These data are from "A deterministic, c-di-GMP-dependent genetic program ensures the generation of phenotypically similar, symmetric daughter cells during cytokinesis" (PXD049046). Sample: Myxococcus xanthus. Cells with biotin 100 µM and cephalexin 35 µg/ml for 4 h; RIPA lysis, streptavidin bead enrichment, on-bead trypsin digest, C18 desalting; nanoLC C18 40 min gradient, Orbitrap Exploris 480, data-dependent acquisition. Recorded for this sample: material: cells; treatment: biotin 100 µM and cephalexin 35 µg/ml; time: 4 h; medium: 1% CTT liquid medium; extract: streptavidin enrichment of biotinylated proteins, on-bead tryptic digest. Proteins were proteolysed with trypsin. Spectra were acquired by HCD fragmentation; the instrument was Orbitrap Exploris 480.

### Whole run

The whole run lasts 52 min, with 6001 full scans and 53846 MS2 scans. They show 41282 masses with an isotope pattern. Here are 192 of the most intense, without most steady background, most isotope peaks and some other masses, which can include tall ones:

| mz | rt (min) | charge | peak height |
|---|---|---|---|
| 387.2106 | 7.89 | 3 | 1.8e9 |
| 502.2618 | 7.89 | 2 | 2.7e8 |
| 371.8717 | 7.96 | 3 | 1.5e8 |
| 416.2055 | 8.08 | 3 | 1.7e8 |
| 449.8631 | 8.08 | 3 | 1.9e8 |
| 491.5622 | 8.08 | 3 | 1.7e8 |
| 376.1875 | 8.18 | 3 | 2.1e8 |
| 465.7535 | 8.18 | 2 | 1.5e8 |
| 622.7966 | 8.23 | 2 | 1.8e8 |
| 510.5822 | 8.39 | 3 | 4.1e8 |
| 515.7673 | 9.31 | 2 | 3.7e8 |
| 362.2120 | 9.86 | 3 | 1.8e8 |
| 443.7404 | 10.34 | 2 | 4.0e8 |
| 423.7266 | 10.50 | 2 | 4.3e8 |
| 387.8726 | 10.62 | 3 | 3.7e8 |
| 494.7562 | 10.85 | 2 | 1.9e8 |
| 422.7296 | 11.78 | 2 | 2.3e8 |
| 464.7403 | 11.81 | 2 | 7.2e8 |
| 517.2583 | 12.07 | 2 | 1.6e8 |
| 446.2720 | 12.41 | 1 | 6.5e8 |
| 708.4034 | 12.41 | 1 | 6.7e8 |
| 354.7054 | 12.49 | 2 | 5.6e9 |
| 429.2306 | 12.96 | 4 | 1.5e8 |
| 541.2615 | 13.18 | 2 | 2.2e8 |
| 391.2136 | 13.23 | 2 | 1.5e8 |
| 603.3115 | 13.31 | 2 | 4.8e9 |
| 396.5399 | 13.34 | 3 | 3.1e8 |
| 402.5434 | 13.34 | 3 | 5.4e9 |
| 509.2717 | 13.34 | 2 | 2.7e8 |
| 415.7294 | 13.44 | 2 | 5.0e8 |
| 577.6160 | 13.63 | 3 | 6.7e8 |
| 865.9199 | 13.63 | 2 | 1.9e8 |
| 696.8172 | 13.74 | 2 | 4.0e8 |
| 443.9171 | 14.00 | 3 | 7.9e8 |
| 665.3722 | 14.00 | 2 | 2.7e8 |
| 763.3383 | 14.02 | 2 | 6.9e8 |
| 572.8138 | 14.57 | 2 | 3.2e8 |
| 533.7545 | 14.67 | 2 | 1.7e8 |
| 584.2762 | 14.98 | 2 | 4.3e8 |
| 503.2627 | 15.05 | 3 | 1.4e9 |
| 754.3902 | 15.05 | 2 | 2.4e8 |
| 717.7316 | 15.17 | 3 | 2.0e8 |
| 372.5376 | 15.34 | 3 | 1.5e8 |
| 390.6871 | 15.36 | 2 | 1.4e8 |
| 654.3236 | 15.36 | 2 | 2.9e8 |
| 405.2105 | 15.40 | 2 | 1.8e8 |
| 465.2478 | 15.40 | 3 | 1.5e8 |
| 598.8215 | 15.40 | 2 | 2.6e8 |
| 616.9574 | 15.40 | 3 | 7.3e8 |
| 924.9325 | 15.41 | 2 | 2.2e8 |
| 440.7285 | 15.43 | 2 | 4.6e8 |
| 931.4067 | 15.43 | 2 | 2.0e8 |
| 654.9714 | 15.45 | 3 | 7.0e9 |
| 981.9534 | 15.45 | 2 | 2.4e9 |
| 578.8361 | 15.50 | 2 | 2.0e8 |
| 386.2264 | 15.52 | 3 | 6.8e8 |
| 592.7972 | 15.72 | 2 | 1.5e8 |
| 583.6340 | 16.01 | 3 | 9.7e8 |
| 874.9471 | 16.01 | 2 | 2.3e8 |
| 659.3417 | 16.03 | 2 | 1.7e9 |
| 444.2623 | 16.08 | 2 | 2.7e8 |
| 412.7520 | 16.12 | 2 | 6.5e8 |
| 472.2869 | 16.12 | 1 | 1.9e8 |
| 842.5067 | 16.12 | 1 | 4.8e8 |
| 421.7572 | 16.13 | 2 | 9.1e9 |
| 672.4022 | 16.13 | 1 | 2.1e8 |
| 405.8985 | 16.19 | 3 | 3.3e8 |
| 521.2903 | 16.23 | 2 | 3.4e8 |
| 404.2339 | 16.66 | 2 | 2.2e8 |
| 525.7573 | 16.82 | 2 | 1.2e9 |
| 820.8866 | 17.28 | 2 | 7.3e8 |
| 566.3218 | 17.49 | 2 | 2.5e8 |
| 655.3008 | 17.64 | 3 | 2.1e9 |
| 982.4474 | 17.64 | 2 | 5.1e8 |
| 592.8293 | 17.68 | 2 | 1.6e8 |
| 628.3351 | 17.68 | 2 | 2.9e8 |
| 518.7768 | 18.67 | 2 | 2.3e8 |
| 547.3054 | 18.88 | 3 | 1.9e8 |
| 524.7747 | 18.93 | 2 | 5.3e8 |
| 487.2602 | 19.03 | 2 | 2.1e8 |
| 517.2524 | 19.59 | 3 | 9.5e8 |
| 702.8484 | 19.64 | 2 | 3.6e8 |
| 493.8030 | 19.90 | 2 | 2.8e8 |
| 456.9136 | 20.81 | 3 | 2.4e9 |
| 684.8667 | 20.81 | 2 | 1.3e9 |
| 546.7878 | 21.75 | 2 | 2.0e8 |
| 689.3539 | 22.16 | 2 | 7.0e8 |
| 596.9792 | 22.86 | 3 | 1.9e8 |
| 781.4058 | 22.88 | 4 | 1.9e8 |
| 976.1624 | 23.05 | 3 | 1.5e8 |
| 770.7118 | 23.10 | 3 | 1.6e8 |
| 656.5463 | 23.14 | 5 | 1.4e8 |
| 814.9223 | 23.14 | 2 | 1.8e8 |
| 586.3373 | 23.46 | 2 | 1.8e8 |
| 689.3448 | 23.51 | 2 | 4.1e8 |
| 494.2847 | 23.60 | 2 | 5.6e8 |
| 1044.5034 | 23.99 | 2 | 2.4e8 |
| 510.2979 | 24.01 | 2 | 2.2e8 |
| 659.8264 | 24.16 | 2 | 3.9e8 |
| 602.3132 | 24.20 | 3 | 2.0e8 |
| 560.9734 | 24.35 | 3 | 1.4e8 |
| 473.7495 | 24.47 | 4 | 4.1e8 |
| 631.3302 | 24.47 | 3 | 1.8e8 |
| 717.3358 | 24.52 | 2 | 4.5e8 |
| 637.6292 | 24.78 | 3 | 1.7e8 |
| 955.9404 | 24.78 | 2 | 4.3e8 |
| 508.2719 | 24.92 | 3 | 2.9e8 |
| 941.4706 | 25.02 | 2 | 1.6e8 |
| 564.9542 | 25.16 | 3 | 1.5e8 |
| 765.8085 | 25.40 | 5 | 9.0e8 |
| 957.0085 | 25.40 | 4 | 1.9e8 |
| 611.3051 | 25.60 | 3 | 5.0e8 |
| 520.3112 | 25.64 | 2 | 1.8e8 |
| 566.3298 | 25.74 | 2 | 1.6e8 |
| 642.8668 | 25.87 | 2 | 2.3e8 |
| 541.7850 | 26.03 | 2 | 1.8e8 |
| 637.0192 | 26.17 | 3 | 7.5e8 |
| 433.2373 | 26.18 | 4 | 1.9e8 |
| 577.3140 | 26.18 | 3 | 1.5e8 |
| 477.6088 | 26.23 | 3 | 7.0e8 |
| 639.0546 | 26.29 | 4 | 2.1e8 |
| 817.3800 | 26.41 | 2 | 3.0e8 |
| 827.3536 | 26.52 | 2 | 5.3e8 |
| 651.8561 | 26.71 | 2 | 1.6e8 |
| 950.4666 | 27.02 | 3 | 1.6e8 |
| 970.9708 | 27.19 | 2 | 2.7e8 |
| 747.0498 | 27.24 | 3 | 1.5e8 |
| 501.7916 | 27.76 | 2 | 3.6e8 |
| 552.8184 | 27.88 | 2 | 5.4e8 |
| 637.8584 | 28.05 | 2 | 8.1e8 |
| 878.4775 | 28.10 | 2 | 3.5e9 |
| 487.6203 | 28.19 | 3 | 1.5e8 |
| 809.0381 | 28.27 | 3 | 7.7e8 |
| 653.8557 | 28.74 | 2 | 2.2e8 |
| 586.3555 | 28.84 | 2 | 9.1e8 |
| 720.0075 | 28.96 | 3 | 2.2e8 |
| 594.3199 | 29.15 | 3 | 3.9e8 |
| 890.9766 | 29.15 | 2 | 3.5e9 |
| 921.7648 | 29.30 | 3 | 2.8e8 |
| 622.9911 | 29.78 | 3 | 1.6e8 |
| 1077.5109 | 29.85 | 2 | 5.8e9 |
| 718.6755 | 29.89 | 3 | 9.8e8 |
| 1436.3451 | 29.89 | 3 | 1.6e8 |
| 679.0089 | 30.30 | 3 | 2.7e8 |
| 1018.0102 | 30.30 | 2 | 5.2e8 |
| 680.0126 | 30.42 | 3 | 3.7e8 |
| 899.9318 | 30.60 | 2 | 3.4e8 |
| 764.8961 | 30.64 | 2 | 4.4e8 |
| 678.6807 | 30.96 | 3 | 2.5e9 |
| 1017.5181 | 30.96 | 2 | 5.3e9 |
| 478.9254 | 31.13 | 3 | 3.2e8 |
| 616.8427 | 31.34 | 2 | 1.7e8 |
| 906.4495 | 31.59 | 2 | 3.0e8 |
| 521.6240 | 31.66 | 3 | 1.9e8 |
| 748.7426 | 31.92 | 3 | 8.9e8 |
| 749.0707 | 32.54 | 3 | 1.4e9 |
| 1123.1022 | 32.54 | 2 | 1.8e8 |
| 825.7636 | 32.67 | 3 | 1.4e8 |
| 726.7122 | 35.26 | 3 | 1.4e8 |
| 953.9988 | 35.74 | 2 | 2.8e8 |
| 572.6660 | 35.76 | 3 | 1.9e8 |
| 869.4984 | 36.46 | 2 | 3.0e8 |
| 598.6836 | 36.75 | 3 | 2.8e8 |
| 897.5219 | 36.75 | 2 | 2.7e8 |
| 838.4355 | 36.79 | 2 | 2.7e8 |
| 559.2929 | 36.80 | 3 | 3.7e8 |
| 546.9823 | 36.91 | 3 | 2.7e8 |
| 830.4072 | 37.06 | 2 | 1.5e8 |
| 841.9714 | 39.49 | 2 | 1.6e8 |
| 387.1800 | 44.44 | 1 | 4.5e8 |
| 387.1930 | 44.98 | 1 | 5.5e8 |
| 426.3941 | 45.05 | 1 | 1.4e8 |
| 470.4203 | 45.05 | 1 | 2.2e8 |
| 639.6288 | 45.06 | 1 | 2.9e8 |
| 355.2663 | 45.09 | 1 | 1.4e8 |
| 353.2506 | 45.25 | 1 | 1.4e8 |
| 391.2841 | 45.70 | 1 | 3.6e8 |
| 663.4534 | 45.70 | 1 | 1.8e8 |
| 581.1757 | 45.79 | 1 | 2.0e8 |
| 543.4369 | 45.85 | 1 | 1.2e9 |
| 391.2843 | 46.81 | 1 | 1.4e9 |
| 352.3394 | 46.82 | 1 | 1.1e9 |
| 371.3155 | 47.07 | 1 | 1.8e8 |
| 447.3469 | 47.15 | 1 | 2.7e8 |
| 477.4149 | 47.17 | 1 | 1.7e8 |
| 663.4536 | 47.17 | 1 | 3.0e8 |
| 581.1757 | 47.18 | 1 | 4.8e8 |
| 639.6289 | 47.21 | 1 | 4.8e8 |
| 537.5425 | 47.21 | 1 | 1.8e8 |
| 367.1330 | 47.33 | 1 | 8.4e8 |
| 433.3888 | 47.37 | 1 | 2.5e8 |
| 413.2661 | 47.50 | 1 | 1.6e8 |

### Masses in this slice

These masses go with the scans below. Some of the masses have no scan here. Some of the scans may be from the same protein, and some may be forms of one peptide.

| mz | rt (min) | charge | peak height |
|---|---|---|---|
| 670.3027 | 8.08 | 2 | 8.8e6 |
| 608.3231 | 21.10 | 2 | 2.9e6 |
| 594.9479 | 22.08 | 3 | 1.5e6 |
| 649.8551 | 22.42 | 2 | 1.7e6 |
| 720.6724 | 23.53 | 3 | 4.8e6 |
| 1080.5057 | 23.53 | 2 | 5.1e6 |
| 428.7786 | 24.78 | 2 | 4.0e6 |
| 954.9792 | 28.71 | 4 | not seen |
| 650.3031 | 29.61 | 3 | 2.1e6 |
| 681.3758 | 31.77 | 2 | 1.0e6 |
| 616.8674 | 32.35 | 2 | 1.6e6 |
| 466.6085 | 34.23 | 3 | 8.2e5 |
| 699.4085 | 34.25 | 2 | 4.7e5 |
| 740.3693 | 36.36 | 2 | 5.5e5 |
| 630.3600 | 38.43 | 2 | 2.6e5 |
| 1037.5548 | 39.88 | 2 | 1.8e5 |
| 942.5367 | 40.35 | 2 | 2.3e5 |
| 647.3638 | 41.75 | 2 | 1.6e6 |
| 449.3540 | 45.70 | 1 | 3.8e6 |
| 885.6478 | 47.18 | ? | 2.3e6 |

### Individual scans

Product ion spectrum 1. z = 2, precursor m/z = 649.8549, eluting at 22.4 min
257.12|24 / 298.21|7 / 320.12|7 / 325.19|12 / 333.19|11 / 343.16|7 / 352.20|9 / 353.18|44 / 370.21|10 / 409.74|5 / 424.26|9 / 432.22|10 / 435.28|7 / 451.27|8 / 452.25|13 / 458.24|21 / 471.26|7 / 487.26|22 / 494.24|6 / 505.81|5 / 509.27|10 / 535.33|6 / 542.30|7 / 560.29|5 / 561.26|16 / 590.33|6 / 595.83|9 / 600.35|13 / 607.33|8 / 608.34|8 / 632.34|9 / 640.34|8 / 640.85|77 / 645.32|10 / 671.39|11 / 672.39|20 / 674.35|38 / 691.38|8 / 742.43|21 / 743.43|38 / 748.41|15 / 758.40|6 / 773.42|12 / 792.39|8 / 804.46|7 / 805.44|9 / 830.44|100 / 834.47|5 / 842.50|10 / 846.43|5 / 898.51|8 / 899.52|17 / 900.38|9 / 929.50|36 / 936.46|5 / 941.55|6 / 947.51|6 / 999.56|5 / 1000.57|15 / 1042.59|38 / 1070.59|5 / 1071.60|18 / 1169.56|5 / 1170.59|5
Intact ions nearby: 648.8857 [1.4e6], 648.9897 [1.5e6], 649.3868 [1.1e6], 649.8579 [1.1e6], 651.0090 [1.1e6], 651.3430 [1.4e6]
Likeliest peptide: QQLVGVLEGEAR - confident, 99%
Source protein: Adventurous gliding motility protein AgmK (agmK, Q1D2V1)
Peak labels: b2 at 257.12, b3-H2O at 352.20, b3-NH3 at 353.18, b3 at 370.21, y4 at 432.22, b4-H2O at 451.27, b4-NH3 at 452.25, b5-NH3 at 509.27, y5 at 561.26, b6-NH3 at 608.34, parent-H2O++ at 640.85, y6 at 674.35, y7 at 773.42, y8 at 830.44, y9 at 929.50, y10 at 1042.59

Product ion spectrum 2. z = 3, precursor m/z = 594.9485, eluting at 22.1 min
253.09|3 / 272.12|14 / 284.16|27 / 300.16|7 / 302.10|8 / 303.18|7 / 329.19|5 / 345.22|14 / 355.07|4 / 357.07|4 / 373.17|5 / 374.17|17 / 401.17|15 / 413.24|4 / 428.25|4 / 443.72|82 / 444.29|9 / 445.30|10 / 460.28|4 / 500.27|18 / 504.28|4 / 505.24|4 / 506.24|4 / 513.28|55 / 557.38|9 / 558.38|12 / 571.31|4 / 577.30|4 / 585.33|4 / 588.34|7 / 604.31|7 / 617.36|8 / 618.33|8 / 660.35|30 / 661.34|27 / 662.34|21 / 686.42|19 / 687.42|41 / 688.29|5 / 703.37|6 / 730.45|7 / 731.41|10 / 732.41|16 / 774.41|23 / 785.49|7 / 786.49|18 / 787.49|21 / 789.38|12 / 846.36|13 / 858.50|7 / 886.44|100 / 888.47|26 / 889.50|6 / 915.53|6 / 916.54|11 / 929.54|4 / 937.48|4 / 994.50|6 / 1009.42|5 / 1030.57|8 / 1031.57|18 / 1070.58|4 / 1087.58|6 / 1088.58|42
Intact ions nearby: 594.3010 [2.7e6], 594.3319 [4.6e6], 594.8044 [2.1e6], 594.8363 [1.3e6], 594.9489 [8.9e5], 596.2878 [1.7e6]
Likeliest peptide: EDRDTATGYWQEALK - fairly confident, 90%
Source protein: Adventurous gliding motility protein AgmK (agmK, Q1D2V1)
Peak labels: y4 at 460.28, y5-NH3 at 571.31, y5 at 588.34, b6 at 688.29, y6 at 774.41, b8 at 846.36, y7 at 937.48, y8 at 994.50, b9 at 1009.42
Probably mixed in: TSLPEFPSPGR, charge 2, m/z 594.31; its peaks: y3 at 329.19, y5 at 513.28, y6 at 660.35, y8 at 886.44

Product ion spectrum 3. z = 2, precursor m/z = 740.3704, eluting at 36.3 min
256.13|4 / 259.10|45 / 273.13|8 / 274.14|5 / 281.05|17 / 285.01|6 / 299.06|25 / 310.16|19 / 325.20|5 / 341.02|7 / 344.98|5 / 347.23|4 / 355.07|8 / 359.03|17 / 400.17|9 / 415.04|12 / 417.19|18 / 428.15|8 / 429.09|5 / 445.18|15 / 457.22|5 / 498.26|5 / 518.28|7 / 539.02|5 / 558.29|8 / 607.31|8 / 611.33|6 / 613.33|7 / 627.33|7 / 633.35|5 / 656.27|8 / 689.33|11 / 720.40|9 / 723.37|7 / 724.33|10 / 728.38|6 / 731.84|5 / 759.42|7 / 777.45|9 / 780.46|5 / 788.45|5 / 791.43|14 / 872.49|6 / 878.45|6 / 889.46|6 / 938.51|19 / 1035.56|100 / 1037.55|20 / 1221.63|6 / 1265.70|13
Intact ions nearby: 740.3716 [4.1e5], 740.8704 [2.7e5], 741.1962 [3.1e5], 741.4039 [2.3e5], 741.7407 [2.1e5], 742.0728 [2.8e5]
Likeliest peptide: SGNWPFALEMLSK - confident, 99%
Source protein: Adventurous gliding motility protein AgmK (agmK, Q1D2V1)
Peak labels: b3 at 259.10, y3 at 347.23, a4 at 417.19, b4-NH3 at 428.15, b4 at 445.18, y9++ at 518.28, int PFALE at 558.29, y5 at 607.31, y10++ at 611.33, int PFALEM at 689.33, y6 at 720.40, y7 at 791.43, y8 at 938.51, y9 at 1035.56, y10 at 1221.63

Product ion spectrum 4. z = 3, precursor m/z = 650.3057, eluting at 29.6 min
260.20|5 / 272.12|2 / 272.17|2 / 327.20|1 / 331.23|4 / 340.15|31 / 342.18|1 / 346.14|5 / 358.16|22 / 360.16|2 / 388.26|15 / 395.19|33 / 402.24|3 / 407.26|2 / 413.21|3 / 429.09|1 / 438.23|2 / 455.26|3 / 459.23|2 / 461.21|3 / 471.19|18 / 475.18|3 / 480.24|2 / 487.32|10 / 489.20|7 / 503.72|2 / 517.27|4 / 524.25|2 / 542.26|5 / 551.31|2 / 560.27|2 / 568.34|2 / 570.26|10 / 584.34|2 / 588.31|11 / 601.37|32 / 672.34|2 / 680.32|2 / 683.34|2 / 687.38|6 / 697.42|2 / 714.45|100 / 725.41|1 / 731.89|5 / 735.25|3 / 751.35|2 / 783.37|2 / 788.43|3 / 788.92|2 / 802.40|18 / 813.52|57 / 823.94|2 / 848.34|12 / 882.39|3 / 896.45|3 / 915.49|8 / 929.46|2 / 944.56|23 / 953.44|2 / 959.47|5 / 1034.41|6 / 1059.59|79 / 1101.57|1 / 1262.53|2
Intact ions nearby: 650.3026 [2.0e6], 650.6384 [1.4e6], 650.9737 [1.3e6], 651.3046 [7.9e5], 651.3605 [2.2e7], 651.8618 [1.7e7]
Likeliest peptide: KC[+57.0215]GDC[+57.0215]GGLWIDVADLNR - fairly confident, 90%
Source protein: Transcription factor zinc-finger domain-containing protein (MXAN_4910, Q1D2Q6)
Peak labels: y3 at 402.24, y4 at 517.27, y5 at 588.31, y6 at 687.38, b7 at 735.25, y7 at 802.40, b8 at 848.34, y8 at 915.49, b9 at 1034.41, y9 at 1101.57, b11 at 1262.53

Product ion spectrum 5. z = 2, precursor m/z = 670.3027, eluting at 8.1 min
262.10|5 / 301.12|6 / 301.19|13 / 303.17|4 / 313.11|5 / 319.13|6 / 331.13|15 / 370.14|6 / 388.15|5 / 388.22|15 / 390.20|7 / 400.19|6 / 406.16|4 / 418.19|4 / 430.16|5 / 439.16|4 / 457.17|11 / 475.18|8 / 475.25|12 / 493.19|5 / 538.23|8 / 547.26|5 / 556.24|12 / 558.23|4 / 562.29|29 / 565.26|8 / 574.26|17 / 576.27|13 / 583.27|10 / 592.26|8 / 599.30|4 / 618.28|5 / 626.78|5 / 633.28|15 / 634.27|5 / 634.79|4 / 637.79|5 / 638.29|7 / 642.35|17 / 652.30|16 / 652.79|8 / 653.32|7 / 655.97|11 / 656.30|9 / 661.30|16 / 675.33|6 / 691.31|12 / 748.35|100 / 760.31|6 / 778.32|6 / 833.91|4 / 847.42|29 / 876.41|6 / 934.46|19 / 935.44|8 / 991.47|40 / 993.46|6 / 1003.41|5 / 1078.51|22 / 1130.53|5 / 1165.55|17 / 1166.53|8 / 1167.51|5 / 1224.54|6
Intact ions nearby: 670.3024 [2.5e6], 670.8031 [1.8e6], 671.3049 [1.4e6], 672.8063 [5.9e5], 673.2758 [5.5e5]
Likeliest peptide: unknown

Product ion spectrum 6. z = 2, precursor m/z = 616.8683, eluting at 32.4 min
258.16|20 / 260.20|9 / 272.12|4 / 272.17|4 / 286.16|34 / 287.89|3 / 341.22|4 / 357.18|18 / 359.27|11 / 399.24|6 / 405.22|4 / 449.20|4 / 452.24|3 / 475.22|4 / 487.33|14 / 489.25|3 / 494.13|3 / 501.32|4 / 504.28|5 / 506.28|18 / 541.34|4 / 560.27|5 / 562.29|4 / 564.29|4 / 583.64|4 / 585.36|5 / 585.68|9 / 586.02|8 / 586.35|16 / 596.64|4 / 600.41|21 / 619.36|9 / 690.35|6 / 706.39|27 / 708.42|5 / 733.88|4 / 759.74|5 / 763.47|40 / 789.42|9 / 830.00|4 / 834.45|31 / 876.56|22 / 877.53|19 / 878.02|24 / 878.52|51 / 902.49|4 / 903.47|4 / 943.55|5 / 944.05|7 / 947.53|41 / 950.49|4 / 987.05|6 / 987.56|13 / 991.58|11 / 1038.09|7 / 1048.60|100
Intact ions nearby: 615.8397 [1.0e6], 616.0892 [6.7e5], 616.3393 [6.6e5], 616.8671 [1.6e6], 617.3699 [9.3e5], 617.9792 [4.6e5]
Likeliest peptide: ALGDLYLQVLK - confident, 99%
Source protein: Adventurous gliding motility protein AgmK (agmK, Q1D2V1)
Peak labels: y2 at 260.20, b4 at 357.18, y3 at 359.27, int YLQ at 405.22, y4 at 487.33, int YLQV at 504.28, y5 at 600.41, y6 at 763.47, y7 at 876.56, y8 at 991.58, y9 at 1048.60
Probably mixed in: VWLQSLPFSR, charge 2, m/z 616.84; its peaks: b2 at 286.16, y4 at 506.28, y5 at 619.36, y6 at 706.39, y7 at 834.45, y8 at 947.53

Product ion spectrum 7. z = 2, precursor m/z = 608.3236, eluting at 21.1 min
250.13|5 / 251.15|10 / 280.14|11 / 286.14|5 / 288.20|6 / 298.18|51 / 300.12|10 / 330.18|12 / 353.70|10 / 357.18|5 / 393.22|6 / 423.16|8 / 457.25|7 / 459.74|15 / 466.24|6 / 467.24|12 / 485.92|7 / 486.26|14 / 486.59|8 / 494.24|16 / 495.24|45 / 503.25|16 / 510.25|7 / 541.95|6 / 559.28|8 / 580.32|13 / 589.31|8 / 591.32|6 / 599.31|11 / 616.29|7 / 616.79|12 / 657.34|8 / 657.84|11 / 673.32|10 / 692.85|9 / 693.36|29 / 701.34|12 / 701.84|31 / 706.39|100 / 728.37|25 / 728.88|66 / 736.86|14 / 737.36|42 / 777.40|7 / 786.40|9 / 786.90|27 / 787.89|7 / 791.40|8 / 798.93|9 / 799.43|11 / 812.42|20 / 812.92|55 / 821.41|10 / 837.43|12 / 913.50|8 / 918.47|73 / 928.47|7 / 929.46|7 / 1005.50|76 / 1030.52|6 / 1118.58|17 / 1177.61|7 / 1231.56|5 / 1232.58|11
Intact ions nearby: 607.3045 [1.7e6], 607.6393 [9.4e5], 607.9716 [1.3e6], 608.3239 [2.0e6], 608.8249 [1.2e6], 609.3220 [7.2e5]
Likeliest peptide: PLSPDPYSALR - confident, 99%
Source protein: Acetylglutamate kinase (argB, Q1D264)
Peak labels: y2 at 288.20, b3 at 298.18, int SPD at 300.12, y6++ at 353.70, y8++ at 459.74, y9++ at 503.25, b5 at 510.25, y5-H2O at 591.32, parent-H2O++ at 599.31, y6 at 706.39, y7 at 821.41, y8 at 918.47, y9 at 1005.50, y10 at 1118.58

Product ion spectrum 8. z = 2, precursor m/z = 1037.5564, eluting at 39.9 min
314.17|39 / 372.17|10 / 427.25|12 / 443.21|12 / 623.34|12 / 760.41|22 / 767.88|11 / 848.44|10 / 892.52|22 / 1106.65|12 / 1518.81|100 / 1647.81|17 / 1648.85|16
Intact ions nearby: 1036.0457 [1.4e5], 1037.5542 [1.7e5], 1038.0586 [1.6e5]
Likeliest peptide: ALELEPDAETLGVLTALYR - fairly confident, 90%
Source protein: Adventurous gliding motility protein AgmK (agmK, Q1D2V1)
Peak labels: b3 at 314.17, b4 at 427.25, y5 at 623.34, y8 at 892.52, y10 at 1106.65, y14 at 1518.81

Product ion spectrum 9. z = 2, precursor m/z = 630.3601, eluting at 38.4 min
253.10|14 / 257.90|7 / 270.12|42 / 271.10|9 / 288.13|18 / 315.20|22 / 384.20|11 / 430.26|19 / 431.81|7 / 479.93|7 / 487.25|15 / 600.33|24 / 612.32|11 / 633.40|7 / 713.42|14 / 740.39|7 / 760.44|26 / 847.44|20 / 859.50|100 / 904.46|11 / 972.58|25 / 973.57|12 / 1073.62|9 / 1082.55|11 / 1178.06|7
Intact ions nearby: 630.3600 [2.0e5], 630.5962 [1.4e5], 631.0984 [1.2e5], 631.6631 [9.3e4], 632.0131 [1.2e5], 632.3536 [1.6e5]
Likeliest peptide: WTLPEVLVFR - fairly confident, 90%
Source protein: isochorismate synthase (HNV28_02035, A0A7Y4IDC6)
Peak labels: b2-H2O at 270.12, b2 at 288.13, y7++ at 430.26, y5 at 633.40, y7 at 859.50, y8 at 972.58, y9 at 1073.62
Probably mixed in: HVFIDPAFVRPAEVDLLIGDPAK, charge 4, m/z 630.60; its peaks: y3 at 315.20, b3 at 384.20, y5 at 487.25, y6 at 600.33, y7 at 713.42

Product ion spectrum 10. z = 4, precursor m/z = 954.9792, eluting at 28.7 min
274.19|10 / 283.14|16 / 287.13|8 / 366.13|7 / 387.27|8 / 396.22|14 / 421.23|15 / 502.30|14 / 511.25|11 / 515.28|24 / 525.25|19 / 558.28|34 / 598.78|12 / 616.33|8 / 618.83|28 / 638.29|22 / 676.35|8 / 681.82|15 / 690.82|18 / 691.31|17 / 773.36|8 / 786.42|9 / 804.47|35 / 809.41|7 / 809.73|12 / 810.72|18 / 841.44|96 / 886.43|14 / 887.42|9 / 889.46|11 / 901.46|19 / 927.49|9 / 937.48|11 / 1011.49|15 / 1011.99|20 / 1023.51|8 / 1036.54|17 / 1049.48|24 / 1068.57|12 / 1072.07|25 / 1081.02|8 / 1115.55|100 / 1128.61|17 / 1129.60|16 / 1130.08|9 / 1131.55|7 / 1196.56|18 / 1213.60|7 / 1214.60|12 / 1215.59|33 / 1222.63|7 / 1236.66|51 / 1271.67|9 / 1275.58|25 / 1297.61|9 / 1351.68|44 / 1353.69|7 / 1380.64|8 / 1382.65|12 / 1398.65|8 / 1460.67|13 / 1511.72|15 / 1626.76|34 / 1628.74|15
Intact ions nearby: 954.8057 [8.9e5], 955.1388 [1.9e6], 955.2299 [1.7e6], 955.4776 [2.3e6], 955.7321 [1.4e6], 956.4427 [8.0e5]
Likeliest peptide: VLLHNNLPGLESQGGKVDAEALTGQC[+57.0215]PEC[+57.0215]QVDLVR - fairly confident, 90%
Source protein: Transcription factor zinc-finger domain-containing protein (MXAN_4910, Q1D2Q6)
Peak labels: y2 at 274.19, int TGQ at 287.13, y3 at 387.27, y4 at 502.30, y9++ at 558.28, y10++ at 638.29, b23+++ at 786.42, b7 at 804.47, y7 at 889.46, b26+++ at 901.46, b18-H2O++ at 927.49, b20++ at 1036.54, b21++ at 1072.07, y9 at 1115.55, b22++ at 1128.61, b25++ at 1271.67, y10 at 1275.58, b26++ at 1351.68, y12 at 1460.67
Probably mixed in: RAVEMNANYFTTIDPANLPQTPAEAK, charge 3, m/z 954.81; its peaks: y5 at 515.28, y6 at 616.33, y8 at 841.44, b9 at 1049.48, y10 at 1068.57, y12 at 1236.66, b11 at 1297.61, b12 at 1398.65, b13 at 1511.72, b14 at 1626.76

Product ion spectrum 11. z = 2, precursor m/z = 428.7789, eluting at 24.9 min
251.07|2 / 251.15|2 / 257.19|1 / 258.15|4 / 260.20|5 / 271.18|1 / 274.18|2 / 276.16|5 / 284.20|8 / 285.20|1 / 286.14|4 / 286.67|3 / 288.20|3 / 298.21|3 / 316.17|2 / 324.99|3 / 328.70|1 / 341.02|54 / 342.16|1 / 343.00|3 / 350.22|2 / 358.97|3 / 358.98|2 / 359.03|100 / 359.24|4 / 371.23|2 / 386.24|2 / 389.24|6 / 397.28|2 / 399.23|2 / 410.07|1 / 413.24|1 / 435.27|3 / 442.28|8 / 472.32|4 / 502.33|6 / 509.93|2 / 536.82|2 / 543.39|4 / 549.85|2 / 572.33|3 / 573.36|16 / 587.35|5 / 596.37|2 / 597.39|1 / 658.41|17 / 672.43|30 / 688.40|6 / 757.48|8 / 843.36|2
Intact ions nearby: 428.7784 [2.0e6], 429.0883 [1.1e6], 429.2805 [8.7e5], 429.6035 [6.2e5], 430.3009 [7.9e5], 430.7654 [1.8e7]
Likeliest peptide: ALVALLEK - confident, 99%
Source protein: Adventurous gliding motility protein AgmK (agmK, Q1D2V1)
Peak labels: y2-H2O at 258.15, y2 at 276.16, b3 at 284.20, int ALL at 298.21, y3-H2O at 371.23, y3 at 389.24, int LVAL at 397.28, y4 at 502.33, y5 at 573.36, y6 at 672.43

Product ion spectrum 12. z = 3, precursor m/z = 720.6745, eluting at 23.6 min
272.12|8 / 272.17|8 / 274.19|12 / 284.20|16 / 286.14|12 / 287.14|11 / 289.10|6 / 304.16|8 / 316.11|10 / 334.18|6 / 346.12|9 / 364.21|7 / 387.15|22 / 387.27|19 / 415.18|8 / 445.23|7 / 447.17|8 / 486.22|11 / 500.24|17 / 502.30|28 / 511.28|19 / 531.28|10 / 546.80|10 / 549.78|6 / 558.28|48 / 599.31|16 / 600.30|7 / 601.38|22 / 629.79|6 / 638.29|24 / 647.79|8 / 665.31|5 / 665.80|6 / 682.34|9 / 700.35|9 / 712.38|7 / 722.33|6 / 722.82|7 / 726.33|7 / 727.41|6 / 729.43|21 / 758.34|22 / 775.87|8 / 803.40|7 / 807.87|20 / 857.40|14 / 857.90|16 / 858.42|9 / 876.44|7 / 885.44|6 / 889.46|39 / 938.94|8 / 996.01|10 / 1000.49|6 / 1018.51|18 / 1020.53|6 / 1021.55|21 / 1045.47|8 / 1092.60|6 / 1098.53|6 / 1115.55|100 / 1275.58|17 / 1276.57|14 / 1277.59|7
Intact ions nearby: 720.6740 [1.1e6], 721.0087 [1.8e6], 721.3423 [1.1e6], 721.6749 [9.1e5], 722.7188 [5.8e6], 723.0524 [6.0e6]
Compared with scan 10, the neutral mass is about 1656.89 Da lighter. Shared peaks include scan 10's y2, y3, y4, y7, y9, y9++, y10 and y10++.
Likeliest peptide: VDAEALTGQC[+57.0215]PEC[+57.0215]QVDLVR - confident, 99%
Source protein: Transcription factor zinc-finger domain-containing protein (MXAN_4910, Q1D2Q6)
Peak labels: int AEA at 272.12, y2 at 274.19, b3 at 286.14, int TGQ at 287.14, int QC[+57.0215] at 289.10, int DAE at 316.11, int GQC[+57.0215] at 346.12, y3 at 387.27, b4 at 415.18, y7++ at 445.23, int TGQC[+57.0215] at 447.17, b5 at 486.22, y4 at 502.30, y9-NH3++ at 549.78, y9++ at 558.28, b6 at 599.31, y5 at 601.38, y10-NH3++ at 629.79, y10++ at 638.29, b7-H2O at 682.34, b7 at 700.35, y12-NH3++ at 722.33, y12-NH3++ iso1 at 722.82, y6 at 729.43, b9 at 885.44, y7 at 889.46, y8-H2O at 1000.49, y8 at 1018.51, b10 at 1045.47, y9-NH3 at 1098.53, y9 at 1115.55, y10 at 1275.58

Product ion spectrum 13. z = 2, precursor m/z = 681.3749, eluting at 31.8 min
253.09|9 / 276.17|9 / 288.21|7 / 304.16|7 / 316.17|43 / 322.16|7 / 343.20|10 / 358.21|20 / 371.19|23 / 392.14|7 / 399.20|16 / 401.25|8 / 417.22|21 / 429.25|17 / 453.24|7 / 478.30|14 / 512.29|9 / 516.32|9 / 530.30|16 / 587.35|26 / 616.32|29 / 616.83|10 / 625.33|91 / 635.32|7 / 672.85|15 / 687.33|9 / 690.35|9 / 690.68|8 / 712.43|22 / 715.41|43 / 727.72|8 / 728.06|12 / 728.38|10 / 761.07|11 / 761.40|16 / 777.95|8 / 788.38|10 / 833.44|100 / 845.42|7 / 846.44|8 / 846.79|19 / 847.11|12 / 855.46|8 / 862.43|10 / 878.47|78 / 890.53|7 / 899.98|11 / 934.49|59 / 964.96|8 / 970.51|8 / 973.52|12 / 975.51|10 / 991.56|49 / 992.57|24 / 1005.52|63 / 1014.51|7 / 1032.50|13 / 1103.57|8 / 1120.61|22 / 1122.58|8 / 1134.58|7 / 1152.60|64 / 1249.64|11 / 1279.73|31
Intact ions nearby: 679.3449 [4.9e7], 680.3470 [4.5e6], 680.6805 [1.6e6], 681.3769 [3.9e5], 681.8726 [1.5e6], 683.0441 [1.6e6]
Likeliest peptide: GALELYQAVLER - confident, 99%
Source protein: Adventurous gliding motility protein AgmK (agmK, Q1D2V1)
Peak labels: y2 at 304.16, a4 at 343.20, y6++ at 358.21, b4 at 371.19, y4 at 516.32, y5 at 587.35, parent-NH3++ at 672.85, y6 at 715.41, b8 at 846.44, y7 at 878.47, y8 at 991.56, y9-NH3 at 1103.57, y9 at 1120.61

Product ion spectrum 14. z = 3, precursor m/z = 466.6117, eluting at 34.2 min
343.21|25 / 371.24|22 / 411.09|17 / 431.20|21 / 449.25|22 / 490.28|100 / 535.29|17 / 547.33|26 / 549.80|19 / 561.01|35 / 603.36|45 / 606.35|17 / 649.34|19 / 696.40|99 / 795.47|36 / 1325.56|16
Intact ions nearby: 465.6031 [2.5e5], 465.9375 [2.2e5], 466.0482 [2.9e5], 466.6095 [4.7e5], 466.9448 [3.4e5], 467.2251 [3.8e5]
Likeliest peptide: TRLPLDVLFAPR - fairly confident, 90%
Source protein: Acetyl CoA synthetase subunit alpha (BHS09_22660, A0AAE6G858)
Peak labels: y3 at 343.21, b3 at 371.24, y4 at 490.28, y5 at 603.36, b6 at 696.40, b7 at 795.47

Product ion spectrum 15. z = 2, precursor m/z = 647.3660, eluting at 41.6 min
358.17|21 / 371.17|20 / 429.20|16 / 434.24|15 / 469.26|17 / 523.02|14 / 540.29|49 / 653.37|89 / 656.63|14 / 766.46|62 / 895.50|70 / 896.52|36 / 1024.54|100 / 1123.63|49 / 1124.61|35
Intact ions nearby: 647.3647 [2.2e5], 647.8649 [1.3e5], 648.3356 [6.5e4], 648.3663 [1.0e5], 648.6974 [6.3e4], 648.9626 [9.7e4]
Likeliest peptide: VAVEEIIAFFR - confident, 99%
Source protein: Transcription factor zinc-finger domain-containing protein (MXAN_4910, Q1D2Q6)
Peak labels: int VEE at 358.17, int AVEE at 429.20, y3 at 469.26, y4 at 540.29, y5 at 653.37, y6 at 766.46, y7 at 895.50, y8 at 1024.54, y9 at 1123.63

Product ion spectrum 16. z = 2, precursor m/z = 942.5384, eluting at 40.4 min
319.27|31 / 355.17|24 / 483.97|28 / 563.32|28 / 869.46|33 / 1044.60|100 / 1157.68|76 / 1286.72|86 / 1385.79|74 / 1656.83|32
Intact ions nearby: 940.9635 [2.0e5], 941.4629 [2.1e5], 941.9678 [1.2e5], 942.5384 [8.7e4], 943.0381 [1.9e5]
Likeliest peptide: LGTNLVELGLLSEVDLAK - tentative, 60%
Source protein: General secretory system II protein E, N-terminal domain protein (MXAN_4436, Q1D416), if the peptide is right
Peak labels: y10 at 1044.60, y11 at 1157.68, y12 at 1286.72, y13 at 1385.79

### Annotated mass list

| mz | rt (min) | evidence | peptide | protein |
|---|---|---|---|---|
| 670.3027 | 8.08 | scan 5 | no label | - |
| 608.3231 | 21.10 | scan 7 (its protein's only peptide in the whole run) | PLSPDPYSALR | argB (rests on one peptide) |
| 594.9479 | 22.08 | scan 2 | EDRDTATGYWQEALK | agmK |
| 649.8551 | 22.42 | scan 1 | QQLVGVLEGEAR | agmK |
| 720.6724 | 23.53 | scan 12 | VDAEALTGQC[+57.0215]PEC[+57.0215]QVDLVR | Transcription factor zinc-finger domain-containing protein (Q1D2Q6) |
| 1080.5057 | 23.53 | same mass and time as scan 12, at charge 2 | VDAEALTGQC[+57.0215]PEC[+57.0215]QVDLVR | Transcription factor zinc-finger domain-containing protein (Q1D2Q6) |
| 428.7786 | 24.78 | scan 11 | ALVALLEK | agmK |
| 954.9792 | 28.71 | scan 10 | VLLHNNLPGLESQGGKVDAEALTGQC[+57.0215]PEC[+57.0215]QVDLVR | Transcription factor zinc-finger domain-containing protein (Q1D2Q6) |
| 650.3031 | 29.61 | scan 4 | KC[+57.0215]GDC[+57.0215]GGLWIDVADLNR | Transcription factor zinc-finger domain-containing protein (Q1D2Q6) |
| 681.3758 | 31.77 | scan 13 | GALELYQAVLER | agmK |
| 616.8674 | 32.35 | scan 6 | ALGDLYLQVLK | agmK |
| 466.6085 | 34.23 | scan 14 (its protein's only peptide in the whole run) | TRLPLDVLFAPR | Acetyl CoA synthetase subunit alpha (A0AAE6G858) (rests on one peptide) |
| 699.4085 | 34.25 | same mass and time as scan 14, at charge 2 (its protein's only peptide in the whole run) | TRLPLDVLFAPR | Acetyl CoA synthetase subunit alpha (A0AAE6G858) (rests on one peptide) |
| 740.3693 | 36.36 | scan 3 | SGNWPFALEMLSK | agmK |
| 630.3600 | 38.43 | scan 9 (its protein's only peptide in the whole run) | WTLPEVLVFR | isochorismate synthase (A0A7Y4IDC6) (rests on one peptide) |
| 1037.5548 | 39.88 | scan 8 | ALELEPDAETLGVLTALYR | agmK |
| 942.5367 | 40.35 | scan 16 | LGTNLVELGLLSEVDLAK (uncertain) | General secretory system II protein E, N-terminal domain protein (Q1D416), if the peptide is right |
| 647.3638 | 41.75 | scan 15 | VAVEEIIAFFR | Transcription factor zinc-finger domain-containing protein (Q1D2Q6) |
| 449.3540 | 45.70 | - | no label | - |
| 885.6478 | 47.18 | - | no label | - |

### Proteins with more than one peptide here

- Scans 1, 2, 3, 6, 8, 11 and 13: 7 peptides of Adventurous gliding motility protein AgmK (agmK, Q1D2V1). These scans cover residues 1648-1659, 2697-2715, 2933-2945, 3044-3058, 3224-3231, 3243-3254 and 3411-3421 of its 3822 residues.
- Scans 4, 10, 12 and 15: 4 peptides of Transcription factor zinc-finger domain-containing protein (MXAN_4910, Q1D2Q6). These scans cover residues 22-73 and 108-118 of its 129 residues.